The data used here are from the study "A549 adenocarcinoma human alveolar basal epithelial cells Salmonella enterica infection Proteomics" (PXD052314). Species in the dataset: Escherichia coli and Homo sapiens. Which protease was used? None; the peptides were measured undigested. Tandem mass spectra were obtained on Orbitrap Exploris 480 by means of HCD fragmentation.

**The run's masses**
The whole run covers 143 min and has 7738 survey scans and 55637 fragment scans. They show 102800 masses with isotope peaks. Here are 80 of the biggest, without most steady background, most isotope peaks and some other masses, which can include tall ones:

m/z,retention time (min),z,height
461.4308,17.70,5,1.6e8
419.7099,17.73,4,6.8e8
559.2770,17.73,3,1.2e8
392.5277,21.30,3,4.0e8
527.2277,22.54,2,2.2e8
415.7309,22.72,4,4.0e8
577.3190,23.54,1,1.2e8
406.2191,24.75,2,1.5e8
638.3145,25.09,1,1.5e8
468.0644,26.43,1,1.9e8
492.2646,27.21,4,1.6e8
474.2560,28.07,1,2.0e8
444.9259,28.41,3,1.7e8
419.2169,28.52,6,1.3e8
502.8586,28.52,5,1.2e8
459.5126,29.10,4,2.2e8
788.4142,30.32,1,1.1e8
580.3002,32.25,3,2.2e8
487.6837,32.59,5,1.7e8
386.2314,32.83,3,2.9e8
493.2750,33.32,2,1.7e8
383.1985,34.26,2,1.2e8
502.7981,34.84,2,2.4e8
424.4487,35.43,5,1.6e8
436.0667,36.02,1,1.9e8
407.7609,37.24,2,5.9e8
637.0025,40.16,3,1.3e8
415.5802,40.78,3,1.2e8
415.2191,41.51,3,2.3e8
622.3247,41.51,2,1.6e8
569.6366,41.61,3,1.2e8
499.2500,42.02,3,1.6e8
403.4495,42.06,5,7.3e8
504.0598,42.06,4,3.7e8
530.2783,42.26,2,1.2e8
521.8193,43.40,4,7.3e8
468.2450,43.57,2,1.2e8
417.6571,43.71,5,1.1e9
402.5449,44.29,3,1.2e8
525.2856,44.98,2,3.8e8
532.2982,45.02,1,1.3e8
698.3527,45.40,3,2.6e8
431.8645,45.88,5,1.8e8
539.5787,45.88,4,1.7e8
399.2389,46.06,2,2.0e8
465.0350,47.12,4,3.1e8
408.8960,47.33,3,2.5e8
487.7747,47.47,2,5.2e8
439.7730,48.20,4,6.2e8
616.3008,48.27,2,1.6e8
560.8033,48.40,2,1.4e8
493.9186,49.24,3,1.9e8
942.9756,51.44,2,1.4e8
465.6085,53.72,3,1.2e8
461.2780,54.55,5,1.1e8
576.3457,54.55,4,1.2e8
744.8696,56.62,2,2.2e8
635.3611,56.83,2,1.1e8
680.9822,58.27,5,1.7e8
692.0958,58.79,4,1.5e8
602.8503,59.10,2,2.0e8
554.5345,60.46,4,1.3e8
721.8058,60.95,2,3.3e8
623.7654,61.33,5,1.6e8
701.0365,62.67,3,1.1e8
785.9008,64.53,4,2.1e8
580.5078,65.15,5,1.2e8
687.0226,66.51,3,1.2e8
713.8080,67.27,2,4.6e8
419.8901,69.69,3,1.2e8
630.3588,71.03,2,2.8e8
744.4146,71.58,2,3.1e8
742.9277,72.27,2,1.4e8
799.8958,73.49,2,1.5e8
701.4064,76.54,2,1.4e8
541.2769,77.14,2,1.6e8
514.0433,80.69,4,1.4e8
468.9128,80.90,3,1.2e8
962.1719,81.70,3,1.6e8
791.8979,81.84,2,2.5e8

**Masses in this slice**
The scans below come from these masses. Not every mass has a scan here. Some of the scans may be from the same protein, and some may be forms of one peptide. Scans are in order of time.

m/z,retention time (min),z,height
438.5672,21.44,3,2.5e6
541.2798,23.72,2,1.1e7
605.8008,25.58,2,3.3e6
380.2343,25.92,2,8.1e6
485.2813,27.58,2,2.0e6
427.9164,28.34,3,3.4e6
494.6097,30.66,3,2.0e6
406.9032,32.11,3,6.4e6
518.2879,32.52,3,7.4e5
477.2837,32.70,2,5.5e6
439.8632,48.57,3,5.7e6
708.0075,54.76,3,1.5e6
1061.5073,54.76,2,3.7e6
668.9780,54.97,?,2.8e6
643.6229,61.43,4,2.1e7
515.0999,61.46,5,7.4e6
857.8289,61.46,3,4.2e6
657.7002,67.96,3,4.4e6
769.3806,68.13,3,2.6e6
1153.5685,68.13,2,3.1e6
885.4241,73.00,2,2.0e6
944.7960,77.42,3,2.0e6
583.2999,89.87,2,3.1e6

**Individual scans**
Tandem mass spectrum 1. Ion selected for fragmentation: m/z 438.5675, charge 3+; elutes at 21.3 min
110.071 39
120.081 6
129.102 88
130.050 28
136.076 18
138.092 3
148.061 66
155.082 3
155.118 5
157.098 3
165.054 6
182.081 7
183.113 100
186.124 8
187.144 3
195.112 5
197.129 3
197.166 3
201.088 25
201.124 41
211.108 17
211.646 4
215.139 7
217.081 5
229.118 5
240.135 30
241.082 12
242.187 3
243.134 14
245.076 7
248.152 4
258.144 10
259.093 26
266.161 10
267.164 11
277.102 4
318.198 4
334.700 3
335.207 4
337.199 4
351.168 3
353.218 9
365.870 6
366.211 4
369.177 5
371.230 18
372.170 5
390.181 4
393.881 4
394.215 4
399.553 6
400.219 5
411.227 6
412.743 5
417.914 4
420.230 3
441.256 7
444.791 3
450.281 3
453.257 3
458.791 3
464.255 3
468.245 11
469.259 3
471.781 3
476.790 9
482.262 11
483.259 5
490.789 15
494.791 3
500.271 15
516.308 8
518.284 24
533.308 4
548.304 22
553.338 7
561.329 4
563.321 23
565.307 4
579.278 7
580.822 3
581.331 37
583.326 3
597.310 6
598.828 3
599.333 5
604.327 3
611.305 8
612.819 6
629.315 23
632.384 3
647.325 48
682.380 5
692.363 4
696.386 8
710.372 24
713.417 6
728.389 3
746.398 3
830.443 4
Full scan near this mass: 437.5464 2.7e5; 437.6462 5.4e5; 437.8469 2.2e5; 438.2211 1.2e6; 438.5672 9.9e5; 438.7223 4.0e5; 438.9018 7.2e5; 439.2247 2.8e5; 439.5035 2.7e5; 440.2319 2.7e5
Peptide candidates:
1. HKAIM[Oxidation]VKGVDEA	0.90
Annotated peaks: [(110.071, "imm(H)"), (201.088, "y2-H2O"), (248.152, "b2-H2O"), (266.161, "b2"), (337.199, "b3"), (412.743, "b7 2+"), (441.256, "b8 2+"), (450.281, "b4"), (490.789, "b9 2+"), (548.304, "b10 2+"), (597.310, "b5"), (612.819, "b11 2+"), (632.384, "b6-CH4SO"), (696.386, "b6")]

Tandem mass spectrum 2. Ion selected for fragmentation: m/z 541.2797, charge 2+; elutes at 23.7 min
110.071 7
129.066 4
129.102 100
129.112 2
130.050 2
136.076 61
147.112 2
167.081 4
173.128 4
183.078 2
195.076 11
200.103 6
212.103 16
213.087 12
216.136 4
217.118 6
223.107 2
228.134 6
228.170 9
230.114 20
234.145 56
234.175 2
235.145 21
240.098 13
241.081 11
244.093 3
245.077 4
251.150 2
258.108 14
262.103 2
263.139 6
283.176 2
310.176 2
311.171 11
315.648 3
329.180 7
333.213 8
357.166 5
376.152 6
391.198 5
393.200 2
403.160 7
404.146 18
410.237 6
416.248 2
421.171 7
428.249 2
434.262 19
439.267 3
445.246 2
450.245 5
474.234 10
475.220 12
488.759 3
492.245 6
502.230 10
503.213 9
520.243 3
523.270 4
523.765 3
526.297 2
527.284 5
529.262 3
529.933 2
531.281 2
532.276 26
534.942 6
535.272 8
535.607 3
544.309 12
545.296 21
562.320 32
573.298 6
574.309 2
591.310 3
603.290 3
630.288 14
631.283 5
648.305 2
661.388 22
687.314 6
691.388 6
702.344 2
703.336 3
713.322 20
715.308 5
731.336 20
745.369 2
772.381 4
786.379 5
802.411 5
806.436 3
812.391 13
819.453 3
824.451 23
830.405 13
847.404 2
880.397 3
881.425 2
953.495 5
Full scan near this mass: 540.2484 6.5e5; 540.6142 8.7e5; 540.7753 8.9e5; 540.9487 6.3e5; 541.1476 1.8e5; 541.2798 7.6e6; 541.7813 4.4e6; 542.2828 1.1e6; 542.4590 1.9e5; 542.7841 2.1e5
Peptide candidates:
1. QEYVQTVKS	0.99
Annotated peaks: [(136.076, "imm(Y)"), (216.136, "y2-H2O"), (217.118, "y2-NH3"), (228.134, "internal VQ"), (228.170, "internal VK"), (230.114, "a2"), (234.145, "y2"), (235.145, "internal YV-CO"), (240.098, "b2-H2O"), (241.081, "b2-NH3"), (258.108, "b2"), (263.139, "internal YV"), (311.171, "internal VQT-H2O"), (329.180, "internal VQT"), (333.213, "y3"), (391.198, "internal YVQ"), (403.160, "b3-H2O"), (404.146, "b3-NH3"), (416.248, "y4-H2O"), (421.171, "b3"), (428.249, "internal VQTV"), (434.262, "y4"), (488.759, "b8 2+"), (492.245, "a4"), (502.230, "b4-H2O"), (503.213, "b4-NH3"), (520.243, "b4"), (532.276, "precursor-H2O 2+"), (544.309, "y5-H2O"), (545.296, "y5-NH3"), (562.320, "y5"), (630.288, "b5-H2O"), (648.305, "b5"), (661.388, "y6"), (731.336, "b6-H2O"), (806.436, "y7-H2O"), (824.451, "y7"), (830.405, "b7-H2O"), (953.495, "y8")]

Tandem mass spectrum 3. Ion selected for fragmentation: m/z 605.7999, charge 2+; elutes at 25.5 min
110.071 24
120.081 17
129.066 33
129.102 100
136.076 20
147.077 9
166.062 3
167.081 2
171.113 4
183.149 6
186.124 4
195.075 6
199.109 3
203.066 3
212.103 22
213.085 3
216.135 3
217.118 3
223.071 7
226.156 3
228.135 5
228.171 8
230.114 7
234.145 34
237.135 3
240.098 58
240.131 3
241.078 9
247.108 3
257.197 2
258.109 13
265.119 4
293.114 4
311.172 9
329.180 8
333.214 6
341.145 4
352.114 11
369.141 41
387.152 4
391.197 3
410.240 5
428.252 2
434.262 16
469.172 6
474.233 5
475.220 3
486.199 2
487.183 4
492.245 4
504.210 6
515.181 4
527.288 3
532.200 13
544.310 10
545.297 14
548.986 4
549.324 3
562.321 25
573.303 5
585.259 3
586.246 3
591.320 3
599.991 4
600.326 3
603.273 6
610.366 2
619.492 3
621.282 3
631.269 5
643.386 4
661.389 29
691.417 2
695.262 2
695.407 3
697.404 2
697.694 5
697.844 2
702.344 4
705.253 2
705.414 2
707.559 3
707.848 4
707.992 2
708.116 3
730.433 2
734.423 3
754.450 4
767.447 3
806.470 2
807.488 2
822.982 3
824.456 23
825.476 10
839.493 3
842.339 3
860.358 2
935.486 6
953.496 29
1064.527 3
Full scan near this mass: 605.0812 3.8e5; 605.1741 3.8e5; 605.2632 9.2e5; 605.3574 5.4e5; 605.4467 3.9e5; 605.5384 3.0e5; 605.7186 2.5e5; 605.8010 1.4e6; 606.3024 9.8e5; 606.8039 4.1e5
Compared with scan 2, this peptide measures about 129.04 Da heavier. The peaks in common include scan 2's y2, y3, y4, y5, y6, y7 and y8. Shifted by that mass: scan 2's b2 to 387.152 (b3 here).
Peptide candidates:
1. EQEYVQTVKS	0.99
Annotated peaks: [(136.076, "imm(Y)"), (216.135, "y2-H2O"), (217.118, "y2-NH3"), (228.135, "internal VQ"), (228.171, "internal VK"), (230.114, "a2"), (234.145, "y2"), (240.098, "b2-H2O"), (258.109, "b2"), (265.119, "internal EY-CO"), (293.114, "internal EY"), (311.172, "internal VQT-H2O"), (329.180, "internal VQT"), (333.214, "y3"), (369.141, "b3-H2O"), (387.152, "b3"), (391.197, "internal YVQ"), (428.252, "internal VQTV"), (434.262, "y4"), (492.245, "internal YVQT"), (532.200, "b4-H2O"), (544.310, "y5-H2O"), (545.297, "y5-NH3"), (562.321, "y5"), (631.269, "b5-H2O"), (661.389, "y6"), (824.456, "y7"), (935.486, "y8-H2O"), (953.496, "y8"), (1064.527, "y9-NH3")]

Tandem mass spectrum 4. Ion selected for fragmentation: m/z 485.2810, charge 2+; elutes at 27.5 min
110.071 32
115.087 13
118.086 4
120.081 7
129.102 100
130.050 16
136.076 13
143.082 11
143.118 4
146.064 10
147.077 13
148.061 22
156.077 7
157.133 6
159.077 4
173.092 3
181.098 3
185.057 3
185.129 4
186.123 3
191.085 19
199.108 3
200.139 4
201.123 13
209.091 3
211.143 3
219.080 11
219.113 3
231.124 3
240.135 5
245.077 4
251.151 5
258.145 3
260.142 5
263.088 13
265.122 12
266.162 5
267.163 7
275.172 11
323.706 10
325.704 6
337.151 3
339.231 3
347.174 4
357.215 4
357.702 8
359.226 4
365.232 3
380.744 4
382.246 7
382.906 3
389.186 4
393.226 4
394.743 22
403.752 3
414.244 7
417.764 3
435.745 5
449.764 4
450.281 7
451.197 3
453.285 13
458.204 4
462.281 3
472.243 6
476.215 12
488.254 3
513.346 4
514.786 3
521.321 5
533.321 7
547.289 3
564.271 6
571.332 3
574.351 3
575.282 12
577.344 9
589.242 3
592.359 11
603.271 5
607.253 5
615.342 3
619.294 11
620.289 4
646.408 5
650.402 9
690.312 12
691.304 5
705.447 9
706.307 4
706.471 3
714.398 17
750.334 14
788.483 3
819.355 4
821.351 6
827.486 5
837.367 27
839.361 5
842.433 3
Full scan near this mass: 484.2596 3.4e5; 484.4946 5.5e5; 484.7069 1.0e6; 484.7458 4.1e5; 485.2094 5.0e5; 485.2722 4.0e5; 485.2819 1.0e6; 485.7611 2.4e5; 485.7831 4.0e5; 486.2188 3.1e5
Peptide candidates:
1. AALHKAIM[Oxidation]V	0.99
Annotated peaks: [(110.071, "imm(H)"), (115.087, "a2"), (118.086, "y1"), (143.082, "b2"), (201.123, "y2-CH4SO"), (265.122, "y2"), (325.704, "y6-CH4SO 2+"), (357.702, "y6 2+"), (365.232, "a4"), (382.246, "y7-CH4SO 2+"), (393.226, "b4"), (414.244, "y7 2+"), (417.764, "y8-CH4SO 2+"), (449.764, "y8 2+"), (453.285, "precursor-CH4SO 2+"), (521.321, "b5"), (574.351, "b6-H2O"), (577.344, "y5"), (592.359, "b6"), (650.402, "y6-CH4SO"), (705.447, "b7"), (714.398, "y6"), (788.483, "b8-CH4SO"), (827.486, "y7")]
Apparently also in the isolation window: MSMKEVDE [z=2] - y1 148.061, b2 219.080, y2 263.088, y5 619.294, y6 750.334, b7 821.351, y7 837.367

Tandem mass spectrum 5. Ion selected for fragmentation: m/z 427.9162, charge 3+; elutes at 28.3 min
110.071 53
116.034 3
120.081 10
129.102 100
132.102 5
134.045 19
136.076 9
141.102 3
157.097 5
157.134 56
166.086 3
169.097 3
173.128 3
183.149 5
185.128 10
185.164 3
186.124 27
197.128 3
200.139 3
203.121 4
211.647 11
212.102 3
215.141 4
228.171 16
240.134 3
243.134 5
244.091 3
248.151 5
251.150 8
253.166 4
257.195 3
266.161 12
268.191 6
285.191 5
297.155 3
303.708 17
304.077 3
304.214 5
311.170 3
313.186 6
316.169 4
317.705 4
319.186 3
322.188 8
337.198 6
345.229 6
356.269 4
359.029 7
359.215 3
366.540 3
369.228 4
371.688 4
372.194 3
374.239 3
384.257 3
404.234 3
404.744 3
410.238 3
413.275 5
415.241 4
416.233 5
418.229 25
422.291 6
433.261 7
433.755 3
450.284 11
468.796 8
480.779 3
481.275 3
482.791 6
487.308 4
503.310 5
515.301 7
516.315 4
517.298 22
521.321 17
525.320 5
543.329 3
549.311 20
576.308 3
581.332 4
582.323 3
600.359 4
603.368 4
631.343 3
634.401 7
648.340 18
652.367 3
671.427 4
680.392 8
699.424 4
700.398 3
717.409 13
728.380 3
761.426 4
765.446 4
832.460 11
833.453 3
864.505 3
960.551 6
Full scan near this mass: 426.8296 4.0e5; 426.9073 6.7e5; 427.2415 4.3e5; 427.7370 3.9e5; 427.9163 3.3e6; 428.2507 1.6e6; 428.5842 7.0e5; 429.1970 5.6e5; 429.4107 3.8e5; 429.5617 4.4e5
Peptide candidates:
1. ALHKAIMVKGVD	0.99
Annotated peaks: [(110.071, "imm(H)"), (116.034, "y1-H2O"), (134.045, "y1"), (157.134, "a2"), (185.128, "b2"), (285.191, "internal VKG"), (316.169, "internal AIM"), (317.705, "b6 2+"), (322.188, "b3"), (337.198, "internal HKA"), (366.540, "y10 3+"), (415.241, "internal AIMV"), (416.233, "internal MVKG"), (418.229, "y4"), (422.291, "a4"), (433.261, "b4-NH3"), (450.284, "b4"), (480.779, "y9 2+"), (503.310, "b5-H2O"), (516.315, "b10-H2O 2+"), (517.298, "y5"), (521.321, "b5"), (525.320, "b10 2+"), (549.311, "y10 2+"), (634.401, "b6"), (648.340, "y6"), (761.426, "y7"), (765.446, "b7"), (832.460, "y8"), (864.505, "b8"), (960.551, "y9")]

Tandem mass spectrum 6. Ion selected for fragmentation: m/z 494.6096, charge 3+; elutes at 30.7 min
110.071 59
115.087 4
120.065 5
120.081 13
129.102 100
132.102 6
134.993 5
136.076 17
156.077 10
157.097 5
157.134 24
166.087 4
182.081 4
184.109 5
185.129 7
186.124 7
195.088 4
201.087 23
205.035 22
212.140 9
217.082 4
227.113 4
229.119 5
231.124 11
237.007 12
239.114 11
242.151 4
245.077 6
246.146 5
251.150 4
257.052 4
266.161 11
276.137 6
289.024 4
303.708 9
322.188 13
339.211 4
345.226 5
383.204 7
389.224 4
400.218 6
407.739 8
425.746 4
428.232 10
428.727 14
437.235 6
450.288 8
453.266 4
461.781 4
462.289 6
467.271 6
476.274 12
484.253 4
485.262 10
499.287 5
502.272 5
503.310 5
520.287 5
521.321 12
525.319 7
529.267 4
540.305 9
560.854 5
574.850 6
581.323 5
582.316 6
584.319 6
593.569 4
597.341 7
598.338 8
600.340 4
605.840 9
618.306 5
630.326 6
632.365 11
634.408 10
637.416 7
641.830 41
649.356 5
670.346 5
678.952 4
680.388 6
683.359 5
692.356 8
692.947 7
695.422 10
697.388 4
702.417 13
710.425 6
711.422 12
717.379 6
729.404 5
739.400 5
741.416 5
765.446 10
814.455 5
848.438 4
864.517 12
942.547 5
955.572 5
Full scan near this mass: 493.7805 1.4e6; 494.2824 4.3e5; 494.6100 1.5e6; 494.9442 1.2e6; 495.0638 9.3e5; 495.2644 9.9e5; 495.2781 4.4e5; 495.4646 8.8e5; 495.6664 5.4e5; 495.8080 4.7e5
Compared with scan 5, the neutral mass is about 200.08 Da heavier. Recurring here: that scan's b2, b3, b4, b5, b6, b7, b8 and b10 2+. Moved by the same mass, divided by the ion's charge: scan 5's y4 to 618.306 (y6 here), y5 to 717.379 (y7 here), y10 2+ to 649.356 (y12 2+ here).
Peptide candidates:
1. ALHKAIMVKGVDEA	0.99
Annotated peaks: [(110.071, "imm(H)"), (157.134, "a2"), (185.129, "b2"), (201.087, "y2-H2O"), (322.188, "b3"), (400.218, "internal KGVD"), (450.288, "b4"), (503.310, "b5-H2O"), (521.321, "b5"), (525.319, "b10 2+"), (574.850, "b11 2+"), (618.306, "y6"), (632.365, "b12 2+"), (634.408, "b6"), (649.356, "y12 2+"), (697.388, "y13-NH3 2+"), (717.379, "y7"), (741.416, "precursor 2+"), (765.446, "b7"), (864.517, "b8")]

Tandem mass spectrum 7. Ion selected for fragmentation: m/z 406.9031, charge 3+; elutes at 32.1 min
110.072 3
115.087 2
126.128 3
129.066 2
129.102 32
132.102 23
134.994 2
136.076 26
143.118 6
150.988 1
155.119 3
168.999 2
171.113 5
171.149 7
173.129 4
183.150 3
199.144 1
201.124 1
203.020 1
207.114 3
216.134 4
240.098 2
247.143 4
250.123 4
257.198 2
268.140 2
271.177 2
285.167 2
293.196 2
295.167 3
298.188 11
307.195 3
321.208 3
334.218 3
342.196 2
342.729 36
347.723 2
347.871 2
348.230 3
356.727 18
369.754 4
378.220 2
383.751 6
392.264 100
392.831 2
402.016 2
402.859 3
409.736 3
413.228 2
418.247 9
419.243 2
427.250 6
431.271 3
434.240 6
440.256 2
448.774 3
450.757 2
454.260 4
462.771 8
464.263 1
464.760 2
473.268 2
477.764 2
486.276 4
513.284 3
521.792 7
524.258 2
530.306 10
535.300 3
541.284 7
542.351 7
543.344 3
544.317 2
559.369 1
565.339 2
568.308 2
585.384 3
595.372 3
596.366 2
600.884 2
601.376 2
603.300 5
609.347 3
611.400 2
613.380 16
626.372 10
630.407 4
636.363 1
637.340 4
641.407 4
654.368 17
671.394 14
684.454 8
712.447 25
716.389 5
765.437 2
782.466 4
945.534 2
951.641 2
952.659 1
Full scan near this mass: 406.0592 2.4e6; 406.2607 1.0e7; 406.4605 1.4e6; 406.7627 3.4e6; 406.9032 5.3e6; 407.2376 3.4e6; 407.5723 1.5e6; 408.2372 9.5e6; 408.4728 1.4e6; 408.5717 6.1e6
Peptide candidates:
1. QRQQIKAAYL	0.99
Annotated peaks: [(132.102, "y1"), (136.076, "imm(Y)"), (207.114, "b3 2+"), (268.140, "b2-NH3"), (271.177, "internal KAA"), (285.167, "b2"), (295.167, "y2"), (413.228, "b3"), (418.247, "b7-H2O 2+"), (427.250, "b7 2+"), (434.240, "internal KAAY"), (454.260, "b8-NH3 2+"), (462.771, "b8 2+"), (524.258, "b4-NH3"), (535.300, "b9-H2O 2+"), (541.284, "b4"), (565.339, "y5"), (626.372, "a5"), (636.363, "b5-H2O"), (637.340, "b5-NH3"), (654.368, "b5"), (765.437, "b6-NH3"), (782.466, "b6")]

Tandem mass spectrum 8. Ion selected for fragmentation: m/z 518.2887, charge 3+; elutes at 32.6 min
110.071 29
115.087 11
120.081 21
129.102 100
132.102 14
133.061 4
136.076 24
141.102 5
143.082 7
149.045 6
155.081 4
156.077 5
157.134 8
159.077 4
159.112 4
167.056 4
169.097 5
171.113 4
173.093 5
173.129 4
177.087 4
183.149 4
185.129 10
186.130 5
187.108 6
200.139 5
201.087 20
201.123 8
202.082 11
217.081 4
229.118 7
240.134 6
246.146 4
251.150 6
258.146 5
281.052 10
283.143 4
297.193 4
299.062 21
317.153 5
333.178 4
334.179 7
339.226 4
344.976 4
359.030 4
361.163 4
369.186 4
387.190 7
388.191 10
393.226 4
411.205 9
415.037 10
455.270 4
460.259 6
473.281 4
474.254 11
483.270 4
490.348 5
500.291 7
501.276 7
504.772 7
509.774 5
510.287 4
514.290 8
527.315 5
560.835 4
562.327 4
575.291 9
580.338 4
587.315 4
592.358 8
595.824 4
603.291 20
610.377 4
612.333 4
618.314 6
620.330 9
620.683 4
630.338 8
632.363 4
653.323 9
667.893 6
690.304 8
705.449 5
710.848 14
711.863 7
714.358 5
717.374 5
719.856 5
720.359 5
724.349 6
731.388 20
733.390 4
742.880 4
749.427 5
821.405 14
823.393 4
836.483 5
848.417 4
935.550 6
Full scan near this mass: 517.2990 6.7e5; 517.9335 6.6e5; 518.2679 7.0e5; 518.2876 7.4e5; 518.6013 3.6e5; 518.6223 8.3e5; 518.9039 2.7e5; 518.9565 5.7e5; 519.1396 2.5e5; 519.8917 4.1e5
Compared with scan 6, this peptide measures about 71.04 Da heavier. The peaks in common include that scan's y6 and y7. Moved by the same mass: that scan's b3 to 393.226 (b4 here), b5 to 592.358 (b6 here), b6 to 705.449 (b7 here), b7 to 836.483 (b8 here), b8 to 935.550 (b9 here).
Peptide candidates:
1. AALHKAIMVKGVDEA	0.99
Annotated peaks: [(110.071, "imm(H)"), (115.087, "a2"), (143.082, "b2"), (201.087, "y2-H2O"), (393.226, "b4"), (560.835, "b11 2+"), (592.358, "b6"), (610.377, "b12 2+"), (618.314, "y6"), (667.893, "b13 2+"), (705.449, "b7"), (717.374, "y7"), (836.483, "b8"), (848.417, "y8"), (935.550, "b9")]

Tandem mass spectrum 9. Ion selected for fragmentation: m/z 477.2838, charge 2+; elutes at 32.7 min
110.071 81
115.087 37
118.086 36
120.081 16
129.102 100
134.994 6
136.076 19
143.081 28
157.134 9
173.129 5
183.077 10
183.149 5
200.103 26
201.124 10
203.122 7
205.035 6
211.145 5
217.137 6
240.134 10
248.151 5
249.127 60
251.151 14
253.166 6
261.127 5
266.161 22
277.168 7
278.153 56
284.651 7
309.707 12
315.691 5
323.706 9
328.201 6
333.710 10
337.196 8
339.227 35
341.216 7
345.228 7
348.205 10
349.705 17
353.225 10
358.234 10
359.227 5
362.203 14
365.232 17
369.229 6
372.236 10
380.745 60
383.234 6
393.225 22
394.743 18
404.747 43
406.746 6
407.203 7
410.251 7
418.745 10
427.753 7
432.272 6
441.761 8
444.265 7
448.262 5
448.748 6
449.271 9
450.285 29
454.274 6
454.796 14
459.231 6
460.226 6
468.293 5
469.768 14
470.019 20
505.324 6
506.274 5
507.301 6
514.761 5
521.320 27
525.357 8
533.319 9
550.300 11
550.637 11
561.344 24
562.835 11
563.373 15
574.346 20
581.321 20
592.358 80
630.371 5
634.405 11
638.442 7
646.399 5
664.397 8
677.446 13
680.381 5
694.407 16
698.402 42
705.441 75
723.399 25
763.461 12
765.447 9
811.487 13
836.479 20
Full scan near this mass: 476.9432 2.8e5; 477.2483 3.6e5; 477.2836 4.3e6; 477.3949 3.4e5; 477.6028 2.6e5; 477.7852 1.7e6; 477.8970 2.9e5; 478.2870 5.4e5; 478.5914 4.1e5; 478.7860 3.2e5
Against scan 4, this peptide measures about 15.99 Da lighter. The peaks in common include that scan's b2, b4, b5, b6, b7 and y1. Shifted by that mass, divided by the ion's charge: scan 4's y2 to 249.127, y5 to 561.344, y6 to 698.402, y6 2+ to 349.705, y7 to 811.487.
Peptide candidates:
1. AALHKAIMV	0.99
Annotated peaks: [(110.071, "imm(H)"), (115.087, "a2"), (118.086, "y1"), (143.081, "b2"), (249.127, "y2"), (337.196, "internal HKA"), (349.705, "y6 2+"), (353.225, "b7 2+"), (365.232, "a4"), (393.225, "b4"), (418.745, "b8 2+"), (441.761, "y8 2+"), (444.265, "internal KAIM"), (450.285, "internal ALHK"), (521.320, "b5"), (561.344, "y5"), (574.346, "b6-H2O"), (592.358, "b6"), (677.446, "a7"), (698.402, "y6"), (705.441, "b7"), (811.487, "y7"), (836.479, "b8")]

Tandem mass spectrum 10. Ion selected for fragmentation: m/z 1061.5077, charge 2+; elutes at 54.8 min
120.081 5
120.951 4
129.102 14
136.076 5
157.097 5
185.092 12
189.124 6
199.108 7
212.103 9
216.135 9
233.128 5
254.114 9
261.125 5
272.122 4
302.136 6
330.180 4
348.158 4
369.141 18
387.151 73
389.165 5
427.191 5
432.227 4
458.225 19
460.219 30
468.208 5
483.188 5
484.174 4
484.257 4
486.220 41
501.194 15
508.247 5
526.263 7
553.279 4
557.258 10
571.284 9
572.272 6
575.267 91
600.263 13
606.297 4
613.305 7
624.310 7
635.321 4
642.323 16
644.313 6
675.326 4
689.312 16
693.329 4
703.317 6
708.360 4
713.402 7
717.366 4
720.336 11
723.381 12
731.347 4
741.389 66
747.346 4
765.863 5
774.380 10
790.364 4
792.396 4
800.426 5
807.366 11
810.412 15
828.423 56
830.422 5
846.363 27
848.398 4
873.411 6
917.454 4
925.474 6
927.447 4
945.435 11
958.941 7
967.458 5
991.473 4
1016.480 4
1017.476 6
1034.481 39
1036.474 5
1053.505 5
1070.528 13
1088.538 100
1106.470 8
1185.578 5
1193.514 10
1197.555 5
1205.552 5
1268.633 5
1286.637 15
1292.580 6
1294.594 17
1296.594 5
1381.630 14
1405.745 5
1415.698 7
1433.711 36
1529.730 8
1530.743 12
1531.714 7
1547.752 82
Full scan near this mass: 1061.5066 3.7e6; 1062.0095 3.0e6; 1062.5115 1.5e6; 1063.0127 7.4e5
Peptide candidates:
1. SKGGPGSAVSPYPTFNPSSDVA	0.99
Annotated peaks: [(120.081, "imm(F)"), (136.076, "imm(Y)"), (157.097, "internal SP-CO"), (185.092, "internal SP"), (189.124, "y2"), (199.108, "b2-NH3"), (212.103, "internal NP"), (216.135, "b2"), (233.128, "internal PY-CO"), (254.114, "internal PSS-H2O"), (261.125, "internal PY"), (272.122, "internal PSS"), (302.136, "internal SDV"), (330.180, "b4"), (348.158, "internal SPY"), (387.151, "internal PSSD"), (389.165, "internal SSDV"), (460.219, "internal PTFN"), (484.257, "b6"), (486.220, "internal PSSDV"), (553.279, "b7-H2O"), (557.258, "y6-H2O"), (571.284, "b7"), (575.267, "y6"), (606.297, "internal PYPTF"), (624.310, "b8-H2O"), (642.323, "b8"), (689.312, "y7"), (708.360, "b15-H2O 2+"), (720.336, "internal PYPTFN"), (723.381, "b9-H2O"), (741.389, "b9"), (765.863, "b16-NH3 2+"), (774.380, "b16 2+"), (800.426, "a10"), (810.412, "b10-H2O"), (828.423, "b10"), (925.474, "b11"), (958.941, "b20-NH3 2+"), (967.458, "b20 2+"), (1034.481, "y10"), (1070.528, "b12-H2O"), (1088.538, "b12"), (1197.555, "y11"), (1268.633, "b14-H2O"), (1286.637, "b14"), (1294.594, "y12"), (1381.630, "y13"), (1415.698, "b15-H2O"), (1433.711, "b15"), (1529.730, "b16-H2O"), (1530.743, "b16-H2O 13C"), (1547.752, "b16")]

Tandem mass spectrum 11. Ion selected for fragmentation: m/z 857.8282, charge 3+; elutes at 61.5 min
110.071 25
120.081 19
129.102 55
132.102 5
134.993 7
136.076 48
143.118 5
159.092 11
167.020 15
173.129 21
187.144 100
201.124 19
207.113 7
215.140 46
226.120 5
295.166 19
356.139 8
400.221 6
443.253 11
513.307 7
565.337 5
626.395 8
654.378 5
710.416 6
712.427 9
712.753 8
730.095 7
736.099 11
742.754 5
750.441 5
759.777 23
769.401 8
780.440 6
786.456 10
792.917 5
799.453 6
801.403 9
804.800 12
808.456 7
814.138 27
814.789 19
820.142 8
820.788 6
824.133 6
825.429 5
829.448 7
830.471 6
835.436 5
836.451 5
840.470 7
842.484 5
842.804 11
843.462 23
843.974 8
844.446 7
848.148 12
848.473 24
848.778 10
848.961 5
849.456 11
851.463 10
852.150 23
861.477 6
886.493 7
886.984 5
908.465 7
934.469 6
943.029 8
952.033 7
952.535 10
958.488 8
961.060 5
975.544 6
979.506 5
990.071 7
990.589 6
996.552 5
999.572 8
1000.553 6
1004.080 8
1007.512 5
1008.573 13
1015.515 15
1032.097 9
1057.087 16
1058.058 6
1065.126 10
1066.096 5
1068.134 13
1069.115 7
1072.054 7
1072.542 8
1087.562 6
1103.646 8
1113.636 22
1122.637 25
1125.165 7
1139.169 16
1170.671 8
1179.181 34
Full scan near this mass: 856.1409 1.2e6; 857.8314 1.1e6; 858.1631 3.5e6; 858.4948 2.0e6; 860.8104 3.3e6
Compared with scan 7, this peptide measures about 1352.78 Da heavier. Shared peaks include that scan's y1, y2 and y5. Moved by the same mass, divided by the ion's charge: that scan's b7 2+ to 1103.646 (b19 2+ here), b8 2+ to 1139.169 (b20 2+ here).
Peptide candidates:
1. TIIDILTKRNNAQRQQIKAAYL	0.90
Annotated peaks: [(132.102, "y1"), (136.076, "imm(Y)"), (187.144, "a2"), (215.140, "b2"), (295.166, "y2"), (443.253, "b4"), (565.337, "y5"), (786.456, "y20 3+"), (852.150, "precursor-NH3 3+"), (943.029, "y16-H2O 2+"), (952.033, "y16 2+"), (952.535, "y16 2+ 13C"), (999.572, "y17-H2O 2+"), (1004.080, "b17 2+"), (1008.573, "y17 2+"), (1065.126, "y18 2+"), (1068.134, "b18 2+"), (1103.646, "b19 2+"), (1113.636, "y19-H2O 2+"), (1122.637, "y19 2+"), (1139.169, "b20 2+"), (1170.671, "y20-NH3 2+"), (1179.181, "y20 2+")]

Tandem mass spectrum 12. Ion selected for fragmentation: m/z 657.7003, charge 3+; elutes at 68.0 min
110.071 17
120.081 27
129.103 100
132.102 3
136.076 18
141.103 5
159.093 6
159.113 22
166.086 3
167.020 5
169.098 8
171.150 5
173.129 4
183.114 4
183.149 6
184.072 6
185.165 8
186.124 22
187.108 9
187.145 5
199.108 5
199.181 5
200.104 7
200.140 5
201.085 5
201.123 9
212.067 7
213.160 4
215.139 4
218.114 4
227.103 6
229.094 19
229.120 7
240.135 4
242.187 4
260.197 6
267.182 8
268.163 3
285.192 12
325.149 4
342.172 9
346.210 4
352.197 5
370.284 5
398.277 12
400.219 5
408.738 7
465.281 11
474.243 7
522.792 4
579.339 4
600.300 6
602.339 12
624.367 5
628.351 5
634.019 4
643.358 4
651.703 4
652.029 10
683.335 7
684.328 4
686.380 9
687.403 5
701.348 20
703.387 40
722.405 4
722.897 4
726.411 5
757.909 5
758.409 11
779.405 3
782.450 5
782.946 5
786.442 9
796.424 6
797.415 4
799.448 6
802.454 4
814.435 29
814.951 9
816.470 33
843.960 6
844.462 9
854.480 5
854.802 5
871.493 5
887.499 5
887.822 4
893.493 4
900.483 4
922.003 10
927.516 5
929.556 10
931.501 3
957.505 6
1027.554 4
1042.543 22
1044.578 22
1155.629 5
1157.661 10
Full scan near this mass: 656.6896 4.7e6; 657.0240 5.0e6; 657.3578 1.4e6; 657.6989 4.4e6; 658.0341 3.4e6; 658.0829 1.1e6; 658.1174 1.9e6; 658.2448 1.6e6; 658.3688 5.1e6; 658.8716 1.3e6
Peptide candidates:
1. KGVDEATIIDILTKRNNA	0.99
Annotated peaks: [(169.098, "b2-NH3"), (186.124, "b2"), (187.145, "internal TI-CO"), (201.123, "internal ID-CO"), (215.139, "internal TI"), (229.094, "internal NN"), (229.120, "internal ID"), (267.182, "b3-H2O"), (268.163, "b3-NH3"), (285.192, "b3"), (342.172, "b7-H2O 2+"), (352.197, "y6 2+"), (400.219, "b4"), (408.738, "y7 2+"), (465.281, "y8 2+"), (474.243, "y4"), (522.792, "y9 2+"), (579.339, "y10 2+"), (600.300, "b6"), (602.339, "y5"), (651.703, "precursor-H2O 3+"), (652.029, "precursor-NH3 3+"), (683.335, "b7-H2O"), (684.328, "b7-NH3"), (701.348, "b7"), (703.387, "y6"), (786.442, "y14 2+"), (796.424, "b8-H2O"), (799.448, "y7-NH3"), (814.435, "b8"), (816.470, "y7"), (843.960, "y15 2+"), (844.462, "y15 2+ 13C"), (893.493, "y16 2+"), (922.003, "y17 2+"), (927.516, "b9"), (929.556, "y8"), (1027.554, "y9-NH3"), (1042.543, "b10"), (1044.578, "y9"), (1155.629, "b11"), (1157.661, "y10")]

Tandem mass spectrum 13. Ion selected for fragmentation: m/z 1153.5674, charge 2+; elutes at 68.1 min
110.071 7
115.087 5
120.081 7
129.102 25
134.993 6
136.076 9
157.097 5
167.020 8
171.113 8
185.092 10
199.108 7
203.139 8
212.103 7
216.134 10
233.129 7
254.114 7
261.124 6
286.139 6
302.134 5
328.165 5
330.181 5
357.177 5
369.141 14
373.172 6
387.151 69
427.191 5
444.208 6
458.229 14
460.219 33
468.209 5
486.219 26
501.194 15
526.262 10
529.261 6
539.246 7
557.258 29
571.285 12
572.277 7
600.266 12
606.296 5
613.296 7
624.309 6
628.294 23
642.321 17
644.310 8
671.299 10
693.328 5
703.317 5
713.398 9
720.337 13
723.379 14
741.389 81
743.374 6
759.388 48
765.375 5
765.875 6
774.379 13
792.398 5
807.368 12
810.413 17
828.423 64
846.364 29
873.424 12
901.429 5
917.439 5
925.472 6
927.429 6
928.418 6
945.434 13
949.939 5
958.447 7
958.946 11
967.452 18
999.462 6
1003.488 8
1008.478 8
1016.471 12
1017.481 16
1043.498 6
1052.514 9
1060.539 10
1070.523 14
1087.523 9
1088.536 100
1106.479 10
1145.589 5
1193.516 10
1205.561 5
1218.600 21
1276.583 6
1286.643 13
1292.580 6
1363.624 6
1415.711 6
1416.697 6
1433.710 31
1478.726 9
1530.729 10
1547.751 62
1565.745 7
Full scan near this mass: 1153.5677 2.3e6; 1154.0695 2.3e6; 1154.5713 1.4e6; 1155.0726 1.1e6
Against scan 10, this peptide measures about 184.12 Da heavier. Recurring here: scan 10's b10, b11, b12, b14, b15, b16, b16 2+ and b20 2+. Shifted by that mass: scan 10's y6 to 759.388 (y8 here), y7 to 873.424 (y9 here), y10 to 1218.600 (y12 here), y12 to 1478.726 (y14 here), y13 to 1565.745 (y15 here).
Peptide candidates:
1. SKGGPGSAVSPYPTFNPSSDVAAL	0.99
Annotated peaks: [(120.081, "imm(F)"), (136.076, "imm(Y)"), (157.097, "internal SP-CO"), (171.113, "internal AV"), (185.092, "internal SP"), (199.108, "b2-NH3"), (203.139, "y2"), (212.103, "internal NP"), (216.134, "b2"), (233.129, "internal PY-CO"), (261.124, "internal PY"), (286.139, "internal DVA"), (302.134, "internal SDV"), (330.181, "b4"), (357.177, "internal DVAA"), (373.172, "internal SDVA"), (387.151, "internal PSSD"), (460.219, "internal PTFN"), (486.219, "internal PSSDV"), (557.258, "internal PSSDVA"), (571.285, "b7"), (606.296, "internal PYPTF"), (624.309, "b8-H2O"), (642.321, "b8"), (713.398, "a9"), (720.337, "internal PYPTFN"), (723.379, "b9-H2O"), (741.389, "b9"), (759.388, "y8"), (765.375, "b16-H2O 2+"), (765.875, "b16-H2O 2+ 13C"), (774.379, "b16 2+"), (810.413, "b10-H2O"), (828.423, "b10"), (873.424, "y9"), (901.429, "b19-NH3 2+"), (925.472, "b11"), (958.447, "b20-H2O 2+"), (958.946, "b20-NH3 2+"), (967.452, "b20 2+"), (1008.478, "b21-NH3 2+"), (1043.498, "b22-H2O 2+"), (1052.514, "b22 2+"), (1060.539, "a12"), (1070.523, "b12-H2O"), (1088.536, "b12"), (1218.600, "y12"), (1286.643, "b14"), (1433.710, "b15"), (1478.726, "y14"), (1530.729, "b16-NH3"), (1547.751, "b16"), (1565.745, "y15")]

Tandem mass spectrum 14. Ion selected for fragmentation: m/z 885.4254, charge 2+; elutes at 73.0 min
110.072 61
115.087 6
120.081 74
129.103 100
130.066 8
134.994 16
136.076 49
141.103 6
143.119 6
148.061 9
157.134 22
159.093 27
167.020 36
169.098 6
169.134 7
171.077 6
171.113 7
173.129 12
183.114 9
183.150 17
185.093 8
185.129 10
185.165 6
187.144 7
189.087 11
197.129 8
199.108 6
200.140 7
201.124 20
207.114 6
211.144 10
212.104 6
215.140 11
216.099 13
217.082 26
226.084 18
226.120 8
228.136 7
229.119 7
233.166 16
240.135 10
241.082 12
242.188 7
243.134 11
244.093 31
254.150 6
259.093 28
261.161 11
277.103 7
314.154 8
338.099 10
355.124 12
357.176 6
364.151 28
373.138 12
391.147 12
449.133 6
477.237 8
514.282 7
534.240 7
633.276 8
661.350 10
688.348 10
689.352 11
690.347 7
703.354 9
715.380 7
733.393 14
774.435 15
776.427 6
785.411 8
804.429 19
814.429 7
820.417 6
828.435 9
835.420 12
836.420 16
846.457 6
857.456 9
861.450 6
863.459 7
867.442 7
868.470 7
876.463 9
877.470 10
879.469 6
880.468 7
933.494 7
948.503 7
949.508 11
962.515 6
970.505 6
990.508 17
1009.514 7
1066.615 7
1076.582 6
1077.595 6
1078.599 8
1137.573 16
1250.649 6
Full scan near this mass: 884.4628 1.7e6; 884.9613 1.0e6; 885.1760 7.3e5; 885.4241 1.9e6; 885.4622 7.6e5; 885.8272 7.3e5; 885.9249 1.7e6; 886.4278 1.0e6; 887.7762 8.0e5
Peptide candidates:
1. SEFLKQAWFIENEE	0.99
Annotated peaks: [(120.081, "imm(F)"), (148.061, "y1"), (159.093, "imm(W)"), (189.087, "a2"), (217.082, "b2"), (259.093, "y2-H2O"), (277.103, "y2"), (357.176, "internal IEN"), (364.151, "b3"), (373.138, "y3-H2O"), (391.147, "y3"), (477.237, "b4"), (514.282, "internal KQAW"), (633.276, "y5"), (690.347, "b11 2+"), (715.380, "b6-H2O"), (733.393, "b6"), (776.427, "a7"), (804.429, "b7"), (962.515, "a8"), (990.508, "b8"), (1137.573, "b9"), (1250.649, "b10")]
Apparently also in the isolation window: VTTDFQKIFPMGDRL [z=2] - b2 201.124, y6 688.348, b7 820.417, y7 835.420, y8 948.503

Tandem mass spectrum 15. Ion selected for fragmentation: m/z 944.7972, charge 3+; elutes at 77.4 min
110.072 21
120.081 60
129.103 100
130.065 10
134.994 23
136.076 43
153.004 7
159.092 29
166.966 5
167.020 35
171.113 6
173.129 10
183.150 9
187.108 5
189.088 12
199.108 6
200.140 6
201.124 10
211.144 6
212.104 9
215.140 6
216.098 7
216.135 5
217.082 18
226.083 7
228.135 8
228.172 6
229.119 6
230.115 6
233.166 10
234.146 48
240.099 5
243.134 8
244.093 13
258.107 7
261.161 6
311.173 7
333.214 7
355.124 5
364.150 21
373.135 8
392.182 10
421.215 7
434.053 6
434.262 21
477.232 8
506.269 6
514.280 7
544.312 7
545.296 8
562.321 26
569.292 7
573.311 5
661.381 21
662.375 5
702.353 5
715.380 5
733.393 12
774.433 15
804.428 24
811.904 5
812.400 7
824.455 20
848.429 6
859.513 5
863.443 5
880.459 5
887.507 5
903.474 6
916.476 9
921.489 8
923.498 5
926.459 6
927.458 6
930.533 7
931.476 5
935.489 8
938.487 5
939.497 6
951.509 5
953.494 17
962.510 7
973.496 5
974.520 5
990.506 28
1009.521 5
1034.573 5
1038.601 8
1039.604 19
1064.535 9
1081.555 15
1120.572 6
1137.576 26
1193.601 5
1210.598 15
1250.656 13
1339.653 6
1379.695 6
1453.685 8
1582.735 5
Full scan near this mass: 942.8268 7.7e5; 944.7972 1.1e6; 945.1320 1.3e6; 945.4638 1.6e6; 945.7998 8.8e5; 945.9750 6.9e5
Against scan 14, the neutral mass is about 1062.53 Da heavier. The peaks in common include scan 14's b2, b3, b4, b6, b7, b8, b9 and b10. Moved by the same mass: scan 14's y1 to 1210.598 (y10 here), y2 to 1339.653 (y11 here), y3 to 1453.685 (y12 here).
Peptide candidates:
1. SEFLKQAWFIENEEQEYVQTVKS	0.99
Annotated peaks: [(120.081, "imm(F)"), (136.076, "imm(Y)"), (159.092, "imm(W)"), (173.129, "internal TV-CO"), (189.088, "a2"), (200.140, "internal VQ-CO"), (201.124, "internal TV"), (212.104, "internal QT-H2O"), (215.140, "internal IE-CO"), (216.098, "internal EN-CO"), (216.135, "y2-H2O"), (217.082, "b2"), (226.083, "internal EN-H2O"), (228.135, "internal VQ"), (228.172, "internal VK"), (230.115, "internal QT"), (233.166, "internal FL-CO"), (234.146, "y2"), (240.099, "internal EQ-H2O"), (243.134, "internal IE"), (244.093, "internal EN"), (258.107, "internal EQ"), (261.161, "internal FL"), (333.214, "y3"), (355.124, "internal ENE-H2O"), (364.150, "b3"), (373.135, "internal ENE"), (392.182, "internal EYV"), (434.262, "y4"), (477.232, "b4"), (514.280, "internal KQAW"), (544.312, "y5-H2O"), (545.296, "y5-NH3"), (562.321, "y5"), (569.292, "b9 2+"), (661.381, "y6"), (715.380, "b6-H2O"), (733.393, "b6"), (804.428, "b7"), (811.904, "b13 2+"), (812.400, "b13 2+ 13C"), (824.455, "y7"), (935.489, "y8-H2O"), (953.494, "y8"), (962.510, "a8"), (990.506, "b8"), (1064.535, "y9-NH3"), (1081.555, "y9"), (1137.576, "b9"), (1210.598, "y10"), (1250.656, "b10"), (1339.653, "y11"), (1379.695, "b11"), (1453.685, "y12"), (1582.735, "y13")]

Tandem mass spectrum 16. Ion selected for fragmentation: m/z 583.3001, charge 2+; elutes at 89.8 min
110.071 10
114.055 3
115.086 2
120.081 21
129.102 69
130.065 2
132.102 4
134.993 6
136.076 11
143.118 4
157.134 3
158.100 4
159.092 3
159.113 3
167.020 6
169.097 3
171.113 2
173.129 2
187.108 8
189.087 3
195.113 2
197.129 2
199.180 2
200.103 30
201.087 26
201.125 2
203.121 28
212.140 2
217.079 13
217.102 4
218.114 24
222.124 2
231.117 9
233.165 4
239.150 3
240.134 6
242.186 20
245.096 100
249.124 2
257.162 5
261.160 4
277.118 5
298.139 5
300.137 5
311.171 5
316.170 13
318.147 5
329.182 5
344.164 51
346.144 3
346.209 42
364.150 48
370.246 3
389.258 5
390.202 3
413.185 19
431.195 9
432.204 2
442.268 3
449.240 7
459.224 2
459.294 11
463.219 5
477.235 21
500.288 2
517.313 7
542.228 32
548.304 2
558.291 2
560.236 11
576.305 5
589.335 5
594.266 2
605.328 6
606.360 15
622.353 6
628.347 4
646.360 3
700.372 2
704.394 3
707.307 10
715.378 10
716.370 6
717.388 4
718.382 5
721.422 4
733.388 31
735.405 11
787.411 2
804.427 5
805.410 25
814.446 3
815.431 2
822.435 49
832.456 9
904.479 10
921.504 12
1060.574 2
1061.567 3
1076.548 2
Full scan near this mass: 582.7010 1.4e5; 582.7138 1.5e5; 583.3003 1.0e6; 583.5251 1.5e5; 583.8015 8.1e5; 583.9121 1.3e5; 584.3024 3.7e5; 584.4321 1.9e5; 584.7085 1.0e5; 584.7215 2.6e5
Peptide candidates:
1. [Acetyl]-AMVSEFLKQA	0.99
Annotated peaks: [(114.055, "b1"), (120.081, "imm(F)"), (159.113, "internal VS-CO"), (169.097, "internal VS-H2O"), (187.108, "internal VS"), (200.103, "y2-H2O"), (201.087, "y2-NH3"), (203.121, "internal MV-CO"), (217.102, "a2"), (218.114, "y2"), (231.117, "internal MV"), (233.165, "internal FL-CO"), (242.186, "internal LK"), (245.096, "b2"), (249.124, "internal EF-CO"), (257.162, "internal KQ"), (261.160, "internal FL"), (277.118, "internal EF"), (300.137, "internal MVS-H2O"), (316.170, "a3"), (318.147, "internal MVS"), (329.182, "y3-NH3"), (344.164, "b3"), (346.209, "y3"), (364.150, "internal SEF"), (370.246, "internal LKQ"), (389.258, "internal FLK"), (390.202, "internal EFL"), (413.185, "b4-H2O"), (431.195, "b4"), (442.268, "y4-NH3"), (459.294, "y4"), (463.219, "internal VSEF"), (477.235, "internal SEFL"), (517.313, "internal FLKQ"), (542.228, "b5-H2O"), (560.236, "b5"), (589.335, "y5-NH3"), (606.360, "y5"), (707.307, "b6"), (717.388, "y6-H2O"), (718.382, "y6-NH3"), (735.405, "y6"), (804.427, "y7-H2O"), (805.410, "y7-NH3"), (822.435, "y7"), (904.479, "y8-NH3"), (921.504, "y8"), (1076.548, "b9")]

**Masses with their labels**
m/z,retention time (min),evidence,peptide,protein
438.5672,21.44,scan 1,HKAIM[Oxidation]VKGVDEA,ANXA1
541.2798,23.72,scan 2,QEYVQTVKS,ANXA1
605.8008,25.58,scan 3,EQEYVQTVKS,ANXA1
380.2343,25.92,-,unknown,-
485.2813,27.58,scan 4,AALHKAIM[Oxidation]V,ANXA1
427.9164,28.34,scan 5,ALHKAIMVKGVD,ANXA1
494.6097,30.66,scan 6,ALHKAIMVKGVDEA,ANXA1
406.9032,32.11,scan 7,QRQQIKAAYL,ANXA1
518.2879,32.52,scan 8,AALHKAIMVKGVDEA,ANXA1
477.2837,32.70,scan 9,AALHKAIMV,ANXA1
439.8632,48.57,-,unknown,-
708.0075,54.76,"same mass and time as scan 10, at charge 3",SKGGPGSAVSPYPTFNPSSDVA,ANXA1
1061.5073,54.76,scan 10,SKGGPGSAVSPYPTFNPSSDVA,ANXA1
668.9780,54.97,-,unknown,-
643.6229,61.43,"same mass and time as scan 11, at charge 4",TIIDILTKRNNAQRQQIKAAYL,ANXA1
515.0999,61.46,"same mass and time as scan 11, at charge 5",TIIDILTKRNNAQRQQIKAAYL,ANXA1
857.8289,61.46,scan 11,TIIDILTKRNNAQRQQIKAAYL,ANXA1
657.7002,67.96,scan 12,KGVDEATIIDILTKRNNA,ANXA1
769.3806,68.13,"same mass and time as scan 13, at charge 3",SKGGPGSAVSPYPTFNPSSDVAAL,ANXA1
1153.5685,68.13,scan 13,SKGGPGSAVSPYPTFNPSSDVAAL,ANXA1
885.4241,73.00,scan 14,SEFLKQAWFIENEE,ANXA1
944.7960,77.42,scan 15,SEFLKQAWFIENEEQEYVQTVKS,ANXA1
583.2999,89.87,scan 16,[Acetyl]-AMVSEFLKQA,ANXA1

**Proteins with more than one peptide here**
- Scans 1, 2, 3, 4, 5, 6, 7, 8, 9, 10, 11, 12, 13, 14, 15 and 16: 15 peptides of Annexin A1 (ANXA1, P04083). These scans cover residues 2-85 of its 346 residues.